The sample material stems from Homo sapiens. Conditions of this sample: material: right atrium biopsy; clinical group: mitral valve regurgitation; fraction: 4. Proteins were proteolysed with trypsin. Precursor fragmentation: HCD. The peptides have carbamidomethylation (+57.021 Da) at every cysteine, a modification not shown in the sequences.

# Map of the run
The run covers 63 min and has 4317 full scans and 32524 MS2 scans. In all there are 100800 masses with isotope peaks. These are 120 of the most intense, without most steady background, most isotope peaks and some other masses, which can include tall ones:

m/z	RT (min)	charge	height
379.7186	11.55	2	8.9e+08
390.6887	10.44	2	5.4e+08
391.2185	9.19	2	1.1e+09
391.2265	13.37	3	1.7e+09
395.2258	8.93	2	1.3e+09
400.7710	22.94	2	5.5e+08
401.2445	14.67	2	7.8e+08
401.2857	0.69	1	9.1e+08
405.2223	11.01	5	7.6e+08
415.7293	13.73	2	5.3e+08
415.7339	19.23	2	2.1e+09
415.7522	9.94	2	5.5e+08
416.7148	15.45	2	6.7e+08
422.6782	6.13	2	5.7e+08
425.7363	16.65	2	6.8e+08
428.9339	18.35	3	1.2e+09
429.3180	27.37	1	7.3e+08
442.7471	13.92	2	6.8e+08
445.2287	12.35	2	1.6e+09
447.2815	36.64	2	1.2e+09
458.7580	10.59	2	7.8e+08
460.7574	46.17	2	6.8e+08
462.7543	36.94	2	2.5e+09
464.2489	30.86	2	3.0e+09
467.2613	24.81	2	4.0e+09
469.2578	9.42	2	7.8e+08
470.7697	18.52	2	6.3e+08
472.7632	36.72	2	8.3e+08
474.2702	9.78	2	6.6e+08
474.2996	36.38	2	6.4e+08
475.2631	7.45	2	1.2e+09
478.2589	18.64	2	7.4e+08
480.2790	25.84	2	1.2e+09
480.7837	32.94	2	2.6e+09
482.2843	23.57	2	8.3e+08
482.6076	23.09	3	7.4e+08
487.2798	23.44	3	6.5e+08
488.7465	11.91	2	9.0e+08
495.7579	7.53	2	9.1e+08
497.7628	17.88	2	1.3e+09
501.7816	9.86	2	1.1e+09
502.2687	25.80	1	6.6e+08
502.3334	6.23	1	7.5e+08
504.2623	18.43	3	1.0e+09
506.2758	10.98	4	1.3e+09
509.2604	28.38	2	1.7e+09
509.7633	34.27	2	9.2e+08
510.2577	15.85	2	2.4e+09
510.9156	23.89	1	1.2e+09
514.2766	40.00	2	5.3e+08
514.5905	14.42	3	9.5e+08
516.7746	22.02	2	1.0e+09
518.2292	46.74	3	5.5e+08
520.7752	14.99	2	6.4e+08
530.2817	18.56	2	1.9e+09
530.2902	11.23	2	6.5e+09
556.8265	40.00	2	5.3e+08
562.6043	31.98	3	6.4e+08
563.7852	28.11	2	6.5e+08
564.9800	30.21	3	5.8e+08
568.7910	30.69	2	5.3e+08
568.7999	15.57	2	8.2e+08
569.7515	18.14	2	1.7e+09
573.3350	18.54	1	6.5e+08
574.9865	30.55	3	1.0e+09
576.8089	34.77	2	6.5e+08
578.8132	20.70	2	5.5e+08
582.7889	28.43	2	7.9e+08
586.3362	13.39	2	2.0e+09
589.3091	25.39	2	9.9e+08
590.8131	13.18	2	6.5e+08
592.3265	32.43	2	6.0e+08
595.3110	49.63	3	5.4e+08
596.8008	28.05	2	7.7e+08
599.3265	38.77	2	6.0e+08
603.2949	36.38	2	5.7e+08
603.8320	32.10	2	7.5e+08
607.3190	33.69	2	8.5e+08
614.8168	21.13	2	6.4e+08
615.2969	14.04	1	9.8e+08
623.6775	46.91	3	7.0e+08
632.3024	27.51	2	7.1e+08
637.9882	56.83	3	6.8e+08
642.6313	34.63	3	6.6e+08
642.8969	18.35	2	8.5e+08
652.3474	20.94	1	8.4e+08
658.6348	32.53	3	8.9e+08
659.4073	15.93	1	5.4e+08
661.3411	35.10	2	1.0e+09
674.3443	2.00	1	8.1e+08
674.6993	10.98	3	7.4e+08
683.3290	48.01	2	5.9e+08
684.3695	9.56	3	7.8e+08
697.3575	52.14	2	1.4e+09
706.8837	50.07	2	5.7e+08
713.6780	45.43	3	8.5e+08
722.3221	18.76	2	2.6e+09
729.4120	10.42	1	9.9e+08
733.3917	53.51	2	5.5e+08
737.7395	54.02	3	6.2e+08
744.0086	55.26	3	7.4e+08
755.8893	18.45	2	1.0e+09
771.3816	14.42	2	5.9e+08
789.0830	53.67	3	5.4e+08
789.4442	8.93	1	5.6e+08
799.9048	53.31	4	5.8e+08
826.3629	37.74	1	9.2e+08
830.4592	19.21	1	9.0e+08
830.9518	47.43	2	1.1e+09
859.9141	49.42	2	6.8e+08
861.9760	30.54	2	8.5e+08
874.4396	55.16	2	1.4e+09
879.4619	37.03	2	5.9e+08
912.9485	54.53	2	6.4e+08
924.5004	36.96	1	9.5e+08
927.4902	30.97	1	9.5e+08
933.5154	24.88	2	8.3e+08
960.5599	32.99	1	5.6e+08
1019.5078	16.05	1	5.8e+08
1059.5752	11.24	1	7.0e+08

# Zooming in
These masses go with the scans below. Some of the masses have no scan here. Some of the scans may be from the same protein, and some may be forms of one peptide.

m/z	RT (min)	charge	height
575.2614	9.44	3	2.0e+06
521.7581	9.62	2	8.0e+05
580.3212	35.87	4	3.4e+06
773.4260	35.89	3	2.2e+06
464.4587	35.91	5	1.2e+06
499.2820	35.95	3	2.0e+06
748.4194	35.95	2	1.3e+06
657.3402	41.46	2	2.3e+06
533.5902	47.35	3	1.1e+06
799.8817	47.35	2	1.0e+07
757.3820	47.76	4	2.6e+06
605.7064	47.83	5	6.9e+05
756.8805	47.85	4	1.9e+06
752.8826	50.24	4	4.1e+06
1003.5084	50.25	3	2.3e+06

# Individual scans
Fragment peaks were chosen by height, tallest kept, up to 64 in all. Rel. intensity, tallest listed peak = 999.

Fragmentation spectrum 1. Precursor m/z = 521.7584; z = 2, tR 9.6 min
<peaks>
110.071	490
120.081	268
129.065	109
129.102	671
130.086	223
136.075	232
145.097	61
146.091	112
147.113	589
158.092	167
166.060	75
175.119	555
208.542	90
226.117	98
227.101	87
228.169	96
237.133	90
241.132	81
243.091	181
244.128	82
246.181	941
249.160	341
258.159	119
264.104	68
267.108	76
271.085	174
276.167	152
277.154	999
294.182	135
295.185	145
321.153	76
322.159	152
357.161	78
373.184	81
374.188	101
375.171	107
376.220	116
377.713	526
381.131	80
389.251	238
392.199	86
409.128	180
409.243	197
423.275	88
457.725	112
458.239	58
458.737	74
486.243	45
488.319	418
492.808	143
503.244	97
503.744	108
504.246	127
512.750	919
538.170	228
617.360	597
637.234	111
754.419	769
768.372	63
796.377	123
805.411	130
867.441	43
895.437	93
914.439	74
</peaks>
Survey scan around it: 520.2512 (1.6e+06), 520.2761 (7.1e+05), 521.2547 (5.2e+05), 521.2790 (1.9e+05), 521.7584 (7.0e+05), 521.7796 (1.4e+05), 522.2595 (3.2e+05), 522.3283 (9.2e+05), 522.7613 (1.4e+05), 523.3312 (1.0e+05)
Peptide: QCHEVLTR [high, 99%]
From: Abscission/NoCut checkpoint regulator (ZFYVE19, Q96K21)
Explained peaks: parent-H2O 2+ at 512.750, y6 at 754.419, y5 at 617.360, y1 at 175.119, y6 2+ at 377.713, H immonium at 110.071, y4 at 488.319, y3 at 389.251, b4-NH3 at 538.170, b3-NH3 at 409.128, b2-H2O at 271.085, y1-NH3 at 158.092, y2 at 276.167, y2-H2O at 258.159, y7 2+ at 457.725, b5-NH3 at 637.234, b6-H2O 2+ at 375.171, internal HE at 267.108

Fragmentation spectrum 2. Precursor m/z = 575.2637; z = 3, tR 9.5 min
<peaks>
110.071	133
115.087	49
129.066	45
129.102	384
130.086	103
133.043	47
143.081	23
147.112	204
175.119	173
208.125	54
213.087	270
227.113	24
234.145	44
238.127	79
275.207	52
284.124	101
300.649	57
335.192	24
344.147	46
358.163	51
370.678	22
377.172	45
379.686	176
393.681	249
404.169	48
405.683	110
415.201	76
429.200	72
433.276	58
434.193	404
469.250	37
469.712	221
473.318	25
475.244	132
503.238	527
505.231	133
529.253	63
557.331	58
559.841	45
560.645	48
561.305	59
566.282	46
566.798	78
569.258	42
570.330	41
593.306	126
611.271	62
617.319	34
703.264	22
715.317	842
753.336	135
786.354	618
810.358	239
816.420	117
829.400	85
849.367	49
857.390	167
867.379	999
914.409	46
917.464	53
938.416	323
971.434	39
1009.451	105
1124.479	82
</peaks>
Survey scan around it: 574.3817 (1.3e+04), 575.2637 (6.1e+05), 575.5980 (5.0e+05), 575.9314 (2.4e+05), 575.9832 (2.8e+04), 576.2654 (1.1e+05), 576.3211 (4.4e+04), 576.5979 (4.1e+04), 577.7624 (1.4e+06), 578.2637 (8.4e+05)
Peptide: SRCVPDAAGGCCGTKK [fairly high, 90%]
From: Arsenite methyltransferase (AS3MT, Q9HBK9)
Explained peaks: y8 at 867.379, b6 at 715.317, b7 at 786.354, b4 at 503.238, y8 2+ at 434.193, y1-H2O at 129.102, y9 at 938.416, internal PD at 213.087, b7 2+ at 393.681, y7 at 810.358, y9 2+ at 469.712, y1 at 147.112, b8 at 857.390, y6 at 753.336, y10 2+ at 505.231, a4 at 475.244, y5 at 593.306, y7 2+ at 405.683, y10 at 1009.451, y1-NH3 at 130.086, internal PDA at 284.124, a8 at 829.400, y11 at 1124.479, b8 2+ at 429.200, y12 2+ at 611.271, y4 at 433.276, b5 2+ at 300.649, y2 at 275.207, b6 2+ at 358.163, y8-H2O at 849.367, internal AA-CO at 115.087, b3 at 404.169, C(cam) immonium at 133.043, b9 at 914.409, internal AG at 129.066, y6 2+ at 377.172, parent-H2O 3+ at 569.258, b10 at 971.434, b2-NH3 at 227.113, internal AA at 143.081

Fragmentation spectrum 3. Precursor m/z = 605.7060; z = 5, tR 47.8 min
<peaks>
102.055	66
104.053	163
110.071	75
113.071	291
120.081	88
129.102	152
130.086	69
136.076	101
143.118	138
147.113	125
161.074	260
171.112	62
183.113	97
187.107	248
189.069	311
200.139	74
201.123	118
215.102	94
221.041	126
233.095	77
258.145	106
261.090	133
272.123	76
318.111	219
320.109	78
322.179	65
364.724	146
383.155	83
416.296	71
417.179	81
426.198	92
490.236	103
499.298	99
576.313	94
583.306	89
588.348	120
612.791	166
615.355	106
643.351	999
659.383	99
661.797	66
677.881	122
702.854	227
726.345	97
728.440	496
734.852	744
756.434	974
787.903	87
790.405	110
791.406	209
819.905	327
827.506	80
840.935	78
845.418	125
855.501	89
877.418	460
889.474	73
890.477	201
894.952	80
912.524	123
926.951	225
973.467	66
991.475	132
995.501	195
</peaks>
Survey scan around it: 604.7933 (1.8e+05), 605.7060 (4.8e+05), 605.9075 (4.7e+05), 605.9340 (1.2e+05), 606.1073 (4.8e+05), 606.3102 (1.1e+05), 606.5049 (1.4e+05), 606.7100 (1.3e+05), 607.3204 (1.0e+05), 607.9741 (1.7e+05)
Peptide: VRSGVSGIVGMEVDGLPFHNTHAEM(ox)IQK [high, 99%]
From: D-glutamate cyclase, mitochondrial (DGLUCY, Q7Z3D6)
Explained peaks: b7 at 643.351, b8 at 756.434, y12 2+ at 734.852, a8 at 728.440, y15 2+ at 877.418, y14 2+ at 819.905, internal GM at 189.069, internal GM-CO at 161.074, internal VS at 187.107, y12-CH4SO 2+ at 702.854, y16 2+ at 926.951, internal GME at 318.111, y10 2+ at 612.791, M immonium at 104.053, y1-H2O at 129.102, internal GI-CO at 143.118, internal ME at 261.090, y17 2+ at 991.475, y1 at 147.113, y15-CH4SO 2+ at 845.418, b10 at 912.524, a7 at 615.355, y2-NH3 at 258.145, y12 3+ at 490.236, b5 at 499.298, y12-NH3 2+ at 726.345, internal VD at 215.102, b9 at 855.501, b2-NH3 2+ at 120.081, y14-CH4SO 2+ at 787.903, internal VGME at 417.179, a9 at 827.506, y16-CH4SO 2+ at 894.952, internal ME-CO at 233.095, internal VDG at 272.123, H immonium at 110.071, y1-NH3 at 130.086, E immonium at 102.055, y8 at 973.467, b7 2+ at 322.179, internal GI at 171.112

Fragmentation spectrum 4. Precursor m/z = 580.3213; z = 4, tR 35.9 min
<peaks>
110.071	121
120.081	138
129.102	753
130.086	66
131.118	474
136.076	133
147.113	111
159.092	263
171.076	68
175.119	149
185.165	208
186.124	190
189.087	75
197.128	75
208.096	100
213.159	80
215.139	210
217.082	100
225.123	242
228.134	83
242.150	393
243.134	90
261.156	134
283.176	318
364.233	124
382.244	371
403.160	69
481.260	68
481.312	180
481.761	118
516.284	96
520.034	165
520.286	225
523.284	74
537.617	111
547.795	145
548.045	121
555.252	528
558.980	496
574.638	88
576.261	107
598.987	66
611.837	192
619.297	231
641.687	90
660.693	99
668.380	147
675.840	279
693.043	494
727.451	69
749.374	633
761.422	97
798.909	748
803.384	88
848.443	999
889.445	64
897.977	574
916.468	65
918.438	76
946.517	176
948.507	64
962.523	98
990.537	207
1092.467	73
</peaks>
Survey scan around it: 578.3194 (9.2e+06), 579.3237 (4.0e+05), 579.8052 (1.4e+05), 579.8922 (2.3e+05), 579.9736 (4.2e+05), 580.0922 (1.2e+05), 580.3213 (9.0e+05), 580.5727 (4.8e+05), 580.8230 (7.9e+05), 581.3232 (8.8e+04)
Peptide: IQPGKVVVFIKPTCPYCRR [high, 99%]
From: Glutaredoxin-1 (GLRX, P35754)
Explained peaks: y13 2+ at 848.443, y12 2+ at 798.909, y11 2+ at 749.374, y14 2+ at 897.977, y8 2+ at 555.252, y17 3+ at 693.043, b2 at 242.150, internal PGKV at 382.244, internal PGK at 283.176, y10 2+ at 675.840, b2-NH3 at 225.123, y9 2+ at 619.297, y17 4+ M+1 at 520.286, y16 2+ at 990.537, internal GK at 186.124, internal PGKVV at 481.312, y17 4+ at 520.034, y1 at 175.119, F immonium at 120.081, Y immonium at 136.076, y16 3+ at 660.693, y15 3+ at 641.687, y8-NH3 at 1092.467, y14 3+ at 598.987

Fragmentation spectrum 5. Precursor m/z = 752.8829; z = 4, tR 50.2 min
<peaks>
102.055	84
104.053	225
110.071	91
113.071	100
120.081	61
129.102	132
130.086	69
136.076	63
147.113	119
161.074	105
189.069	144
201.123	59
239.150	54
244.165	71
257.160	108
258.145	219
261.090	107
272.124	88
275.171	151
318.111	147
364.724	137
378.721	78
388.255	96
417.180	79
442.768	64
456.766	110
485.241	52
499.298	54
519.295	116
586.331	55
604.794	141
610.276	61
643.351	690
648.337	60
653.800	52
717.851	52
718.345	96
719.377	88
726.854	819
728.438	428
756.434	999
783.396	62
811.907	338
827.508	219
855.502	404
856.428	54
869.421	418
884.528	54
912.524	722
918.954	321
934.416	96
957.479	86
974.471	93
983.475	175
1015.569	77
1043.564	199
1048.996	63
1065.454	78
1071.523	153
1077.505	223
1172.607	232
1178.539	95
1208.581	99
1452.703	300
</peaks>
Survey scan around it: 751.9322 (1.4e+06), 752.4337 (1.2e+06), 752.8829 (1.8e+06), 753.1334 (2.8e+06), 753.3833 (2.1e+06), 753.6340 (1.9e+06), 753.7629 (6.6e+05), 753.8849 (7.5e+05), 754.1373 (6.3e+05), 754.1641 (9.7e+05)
Compared with scan 3, this peptide measures about 15.99 Da lighter. Recurring here: scan 3's b5, b7, b8, b9, b10 and y1. Moved by the same mass, divided by the ion's charge: scan 3's y8 to 957.479, y10 2+ to 604.794, y12 2+ to 726.854, y14 2+ to 811.907, y15 2+ to 869.421.
Peptide: VRSGVSGIVGMEVDGLPFHNTHAEMIQK [high, 99%]
From: D-glutamate cyclase, mitochondrial (DGLUCY, Q7Z3D6)
Explained peaks: b8 at 756.434, y12 2+ at 726.854, b10 at 912.524, b7 at 643.351, a8 at 728.438, y15 2+ at 869.421, b9 at 855.502, y14 2+ at 811.907, y16 2+ at 918.954, y12 at 1452.703, b12 at 1172.607, M immonium at 104.053, y19 2+ at 1077.505, y2-NH3 at 258.145, a9 at 827.508, b11 at 1043.564, y17 2+ at 983.475, y9 at 1071.523, y2 at 275.171, internal GME at 318.111, internal GM at 189.069, y10 2+ at 604.794, y1-H2O at 129.102, y1 at 147.113, y4 at 519.295, b10 2+ at 456.766, y2-H2O at 257.160, internal ME at 261.090, internal GM-CO at 161.074, y10 at 1208.581, y12-NH3 2+ at 718.345, y3 at 388.255, y17-H2O 2+ at 974.471, H immonium at 110.071, internal VDG at 272.124, y6 at 719.377, y8 at 957.479, E immonium at 102.055, internal VGME at 417.180, b8 2+ at 378.721, a11 at 1015.569, y1-NH3 at 130.086, y18 2+ at 1048.996, y13 2+ at 783.396, b2-NH3 2+ at 120.081, y5 at 648.337, b6 at 586.331, b5 at 499.298, y7 at 856.428, b2-NH3 at 239.150, a10 at 884.528, y12-H2O 2+ at 717.851

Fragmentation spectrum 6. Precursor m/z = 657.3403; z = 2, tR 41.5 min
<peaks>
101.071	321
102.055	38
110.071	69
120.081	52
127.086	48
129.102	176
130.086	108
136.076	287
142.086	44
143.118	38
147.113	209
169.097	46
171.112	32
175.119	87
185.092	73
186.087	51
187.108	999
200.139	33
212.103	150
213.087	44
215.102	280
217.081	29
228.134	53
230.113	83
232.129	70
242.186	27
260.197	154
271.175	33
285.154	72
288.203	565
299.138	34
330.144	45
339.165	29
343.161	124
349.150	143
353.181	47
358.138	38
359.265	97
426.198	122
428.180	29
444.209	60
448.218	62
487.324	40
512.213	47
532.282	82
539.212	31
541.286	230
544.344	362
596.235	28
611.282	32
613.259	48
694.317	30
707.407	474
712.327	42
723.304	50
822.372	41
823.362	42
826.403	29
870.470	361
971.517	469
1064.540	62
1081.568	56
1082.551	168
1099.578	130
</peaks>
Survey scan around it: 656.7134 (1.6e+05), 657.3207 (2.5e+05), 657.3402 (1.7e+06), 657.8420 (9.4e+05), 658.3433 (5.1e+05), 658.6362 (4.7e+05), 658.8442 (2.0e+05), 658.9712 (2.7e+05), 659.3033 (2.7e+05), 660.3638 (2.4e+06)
Peptide: DVQTYYGQVLK [high, 99%]
From: Arsenite methyltransferase (AS3MT, Q9HBK9)
Explained peaks: a2 at 187.108, y6 at 707.407, y8 at 971.517, y5 at 544.344, y7 at 870.470, Q immonium at 101.071, Y immonium at 136.076, b2 at 215.102, y9-H2O 2+ at 541.286, y1 at 147.113, y1-H2O at 129.102, y9-NH3 at 1082.551, y2 at 260.197, internal QT-H2O at 212.103, internal YGQ at 349.150, y9 at 1099.578, b3 at 343.161, b4-H2O at 426.198, y1-NH3 at 130.086, y3 at 359.265, internal QT at 230.113, internal GQV at 285.154, internal YGQV at 448.218, b4 at 444.209, y9-H2O at 1081.568, internal VQ at 228.134, internal GQ at 186.087, internal YYGQ at 512.213, y4 at 487.324, internal VQ-CO at 200.139, internal TYY at 428.180, y2-H2O at 242.186

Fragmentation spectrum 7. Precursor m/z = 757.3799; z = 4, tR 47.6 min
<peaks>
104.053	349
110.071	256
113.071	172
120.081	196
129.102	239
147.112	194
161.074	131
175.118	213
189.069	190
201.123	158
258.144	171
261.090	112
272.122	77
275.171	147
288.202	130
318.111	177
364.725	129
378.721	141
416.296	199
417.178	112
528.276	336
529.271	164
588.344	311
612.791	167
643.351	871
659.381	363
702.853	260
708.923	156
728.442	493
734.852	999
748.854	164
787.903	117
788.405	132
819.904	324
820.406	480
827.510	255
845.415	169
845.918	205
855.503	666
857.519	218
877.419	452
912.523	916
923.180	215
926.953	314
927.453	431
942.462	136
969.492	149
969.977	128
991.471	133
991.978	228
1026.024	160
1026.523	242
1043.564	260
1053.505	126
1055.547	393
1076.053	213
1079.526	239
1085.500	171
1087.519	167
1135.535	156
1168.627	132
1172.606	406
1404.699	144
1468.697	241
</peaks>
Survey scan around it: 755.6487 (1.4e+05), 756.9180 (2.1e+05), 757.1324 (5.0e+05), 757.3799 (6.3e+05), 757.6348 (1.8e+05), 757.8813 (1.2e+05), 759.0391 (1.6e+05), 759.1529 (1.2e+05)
Peptide: VRSGVSGIVGMEVDGLPFHNTHAEM(ox)IQK at M+2 [fairly high, 95%]
From: D-glutamate cyclase, mitochondrial (DGLUCY, Q7Z3D6)
Explained peaks: y12 2+ at 734.852, b10 at 912.523, b7 at 643.351, b9 at 855.503, y14 2+ M+1 at 820.406, y15 2+ at 877.419, y16 2+ M+1 at 927.453, b12 at 1172.606, M immonium at 104.053, y14 2+ at 819.904, y16 2+ at 926.953, y12-CH4SO 2+ at 702.853, b11 at 1043.564, H immonium at 110.071, a9 at 827.510, b20 2+ at 1026.523, y12 at 1468.697, y1-H2O at 129.102, y17 2+ M+1 at 991.978, y15-CH4SO 2+ M+1 at 845.918, b2-NH3 2+ at 120.081, y1 at 147.112, internal GM at 189.069, internal GME at 318.111, y2-NH3 at 258.144, y19 2+ at 1085.500, y15-CH4SO 2+ at 845.415, y10 2+ at 612.791, y9 at 1087.519, b19 2+ at 969.492, y2 at 275.171, y12-CH4SO at 1404.699, b8 2+ at 378.721, y17 2+ at 991.471, y14-CH4SO 2+ M+1 at 788.405, internal GM-CO at 161.074, y19-CH4SO 2+ at 1053.505, y14-CH4SO 2+ at 787.903, internal VGME at 417.178, internal ME at 261.090, internal VDG at 272.122

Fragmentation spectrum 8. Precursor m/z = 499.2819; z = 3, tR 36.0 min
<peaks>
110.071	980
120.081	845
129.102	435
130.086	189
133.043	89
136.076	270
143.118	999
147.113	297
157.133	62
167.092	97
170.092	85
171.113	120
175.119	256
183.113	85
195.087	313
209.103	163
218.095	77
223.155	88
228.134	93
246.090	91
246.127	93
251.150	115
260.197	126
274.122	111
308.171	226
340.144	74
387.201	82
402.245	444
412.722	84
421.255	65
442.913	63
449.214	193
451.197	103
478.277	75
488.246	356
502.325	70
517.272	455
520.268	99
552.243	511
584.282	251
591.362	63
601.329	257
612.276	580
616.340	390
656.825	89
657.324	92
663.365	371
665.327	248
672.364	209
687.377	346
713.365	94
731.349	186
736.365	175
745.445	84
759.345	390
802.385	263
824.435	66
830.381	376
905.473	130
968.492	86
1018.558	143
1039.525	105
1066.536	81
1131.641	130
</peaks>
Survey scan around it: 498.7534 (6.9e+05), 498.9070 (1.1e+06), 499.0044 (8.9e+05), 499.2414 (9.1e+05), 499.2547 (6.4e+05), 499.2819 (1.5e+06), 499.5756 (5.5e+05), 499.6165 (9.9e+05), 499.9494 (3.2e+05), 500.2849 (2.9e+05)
Peptide: GIGHLLCKDELLK [high, 99%]
From: D-glutamate cyclase, mitochondrial (DGLUCY, Q7Z3D6)
Explained peaks: a2 at 143.118, H immonium at 110.071, y1-H2O at 129.102, y11 2+ at 663.365, y1 at 147.113, internal IGH at 308.171, y1-NH3 at 130.086, y8 at 1018.558, y9 at 1131.641, y7 at 905.473, y2 at 260.197, b2 at 171.113, b3 at 228.134, C(cam) immonium at 133.043, y6 at 745.445, b5 at 478.277, y4 at 502.325, internal IGHL at 421.255, b6 at 591.362
Further peaks fit a co-eluting peptide: REYYFAITM(ox)ER (3+), giving y1 at 175.119, b3 at 449.214, y3 at 451.197, y4 at 552.243, b4 at 612.276, y5 at 665.327, y6 at 736.365, b5 at 759.345, b6 at 830.381

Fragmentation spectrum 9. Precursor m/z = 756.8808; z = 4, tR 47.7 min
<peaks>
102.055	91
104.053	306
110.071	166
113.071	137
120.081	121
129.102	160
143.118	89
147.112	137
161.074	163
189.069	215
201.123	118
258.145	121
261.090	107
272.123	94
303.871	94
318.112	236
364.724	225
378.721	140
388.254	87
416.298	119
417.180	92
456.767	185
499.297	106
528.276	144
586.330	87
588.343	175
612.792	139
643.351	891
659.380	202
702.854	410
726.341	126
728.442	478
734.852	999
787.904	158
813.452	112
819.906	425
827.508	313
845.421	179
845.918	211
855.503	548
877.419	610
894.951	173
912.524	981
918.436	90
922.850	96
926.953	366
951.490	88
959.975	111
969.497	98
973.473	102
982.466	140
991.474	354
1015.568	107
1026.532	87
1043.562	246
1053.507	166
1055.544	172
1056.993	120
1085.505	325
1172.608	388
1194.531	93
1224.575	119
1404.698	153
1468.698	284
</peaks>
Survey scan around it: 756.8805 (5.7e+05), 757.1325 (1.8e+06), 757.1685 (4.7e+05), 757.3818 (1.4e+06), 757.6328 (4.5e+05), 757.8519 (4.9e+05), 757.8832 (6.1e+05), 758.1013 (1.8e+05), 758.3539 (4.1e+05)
The same neutral mass as scan 3, in a different charge state and at about the same time. Shared peaks include that scan's y1, y8, y10 2+, y12 2+, y14 2+, y15 2+, y16 2+ and y17 2+.
Peptide: VRSGVSGIVGMEVDGLPFHNTHAEM(ox)IQK [high, 99%]
From: D-glutamate cyclase, mitochondrial (DGLUCY, Q7Z3D6)
Explained peaks: y12 2+ at 734.852, b10 at 912.524, b7 at 643.351, y15 2+ at 877.419, b9 at 855.503, y14 2+ at 819.906, y12-CH4SO 2+ at 702.854, b12 at 1172.608, y16 2+ at 926.953, y17 2+ at 991.474, y19 2+ at 1085.505, a9 at 827.508, M immonium at 104.053, y12 at 1468.698, b11 at 1043.562, internal GME at 318.112, internal GM at 189.069, y15-CH4SO 2+ M+1 at 845.918, b10 2+ at 456.767, y15-CH4SO 2+ at 845.421, y16-CH4SO 2+ at 894.951, y19-CH4SO 2+ at 1053.507, H immonium at 110.071, internal GM-CO at 161.074, y1-H2O at 129.102, y14-CH4SO 2+ at 787.904, y12-CH4SO at 1404.698, y17-H2O 2+ at 982.466, b8 2+ at 378.721, y10 2+ at 612.792, y1 at 147.112, y12-NH3 2+ at 726.341, y2-NH3 at 258.145, b2-NH3 2+ at 120.081, y18 2+ at 1056.993, y10 at 1224.575, internal ME at 261.090, a11 at 1015.568, b5 at 499.297, y8 at 973.473, b19 2+ at 969.497, internal VDG at 272.123, internal VGME at 417.180, E immonium at 102.055, y16-NH3 2+ at 918.436, b6 at 586.330, y3 at 388.254

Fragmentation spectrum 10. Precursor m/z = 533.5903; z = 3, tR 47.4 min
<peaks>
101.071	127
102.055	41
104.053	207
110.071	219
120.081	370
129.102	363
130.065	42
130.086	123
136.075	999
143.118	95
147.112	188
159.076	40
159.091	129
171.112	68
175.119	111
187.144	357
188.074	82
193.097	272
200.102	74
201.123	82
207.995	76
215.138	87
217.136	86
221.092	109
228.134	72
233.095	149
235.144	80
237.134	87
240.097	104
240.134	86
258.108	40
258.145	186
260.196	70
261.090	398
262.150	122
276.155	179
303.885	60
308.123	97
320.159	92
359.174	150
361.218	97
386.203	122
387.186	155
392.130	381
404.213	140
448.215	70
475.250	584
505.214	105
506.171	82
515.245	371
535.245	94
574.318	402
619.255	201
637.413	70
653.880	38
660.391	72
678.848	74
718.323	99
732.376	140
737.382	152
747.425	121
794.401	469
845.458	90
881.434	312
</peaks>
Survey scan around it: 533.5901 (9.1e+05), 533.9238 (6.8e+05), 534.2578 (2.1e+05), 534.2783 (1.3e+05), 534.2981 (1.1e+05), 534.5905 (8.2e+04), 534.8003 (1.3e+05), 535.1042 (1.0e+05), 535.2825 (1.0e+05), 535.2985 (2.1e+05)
Peptide: MEMINVSGYVAQEK [high, 99%]
From: Lon protease homolog, mitochondrial (LONP1, P36776)
Explained peaks: Y immonium at 136.075, y4 at 475.250, y7 at 794.401, y5 at 574.318, b2 at 261.090, b3 at 392.130, y1-H2O at 129.102, y8 at 881.434, internal GY-CO at 193.097, M immonium at 104.053, b5 at 619.255, y1 at 147.112, y2-H2O at 258.145, y2 at 276.155, y3-NH3 at 387.186, y6 at 737.382, internal MIN at 359.174, a2 at 233.095, y3 at 404.213, Q immonium at 101.071, y1-NH3 at 130.086, y3-H2O at 386.203, internal GY at 221.092, b4 at 505.214, internal QE-H2O at 240.097, b6 at 718.323, internal SGY at 308.123, internal VA-CO at 143.118, internal GYV at 320.159, internal AQ at 200.102, internal IN at 228.134, internal VA at 171.112, E immonium at 102.055, internal QE at 258.108

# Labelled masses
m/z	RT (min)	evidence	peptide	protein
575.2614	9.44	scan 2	SRCVPDAAGGCCGTKK	AS3MT
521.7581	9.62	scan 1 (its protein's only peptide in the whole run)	QCHEVLTR	ZFYVE19 (rests on one peptide)
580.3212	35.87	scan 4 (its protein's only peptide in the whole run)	IQPGKVVVFIKPTCPYCRR	GLRX (rests on one peptide)
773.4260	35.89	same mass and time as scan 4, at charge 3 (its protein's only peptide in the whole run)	IQPGKVVVFIKPTCPYCRR	GLRX (rests on one peptide)
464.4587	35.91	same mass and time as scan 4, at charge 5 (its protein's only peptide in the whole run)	IQPGKVVVFIKPTCPYCRR	GLRX (rests on one peptide)
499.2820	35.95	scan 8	GIGHLLCKDELLK	DGLUCY
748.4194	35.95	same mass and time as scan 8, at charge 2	GIGHLLCKDELLK	DGLUCY
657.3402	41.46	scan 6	DVQTYYGQVLK	AS3MT
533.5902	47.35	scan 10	MEMINVSGYVAQEK	LONP1
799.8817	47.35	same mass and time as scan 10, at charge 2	MEMINVSGYVAQEK	LONP1
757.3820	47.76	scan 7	VRSGVSGIVGMEVDGLPFHNTHAEM(ox)IQK at M+2	DGLUCY
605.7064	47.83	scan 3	VRSGVSGIVGMEVDGLPFHNTHAEM(ox)IQK	DGLUCY
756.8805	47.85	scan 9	VRSGVSGIVGMEVDGLPFHNTHAEM(ox)IQK	DGLUCY
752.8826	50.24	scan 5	VRSGVSGIVGMEVDGLPFHNTHAEMIQK	DGLUCY
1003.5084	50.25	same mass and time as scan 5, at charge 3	VRSGVSGIVGMEVDGLPFHNTHAEMIQK	DGLUCY

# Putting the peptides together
- Scans 2 and 6: 2 peptides of Arsenite methyltransferase (AS3MT, Q9HBK9). These scans cover residues 12-22 and 358-373 of its 375 residues.
- Scans 3, 5, 7, 8 and 9: 2 peptides of D-glutamate cyclase, mitochondrial (DGLUCY, Q7Z3D6). These scans cover residues 310-322 and 580-607 of its 616 residues.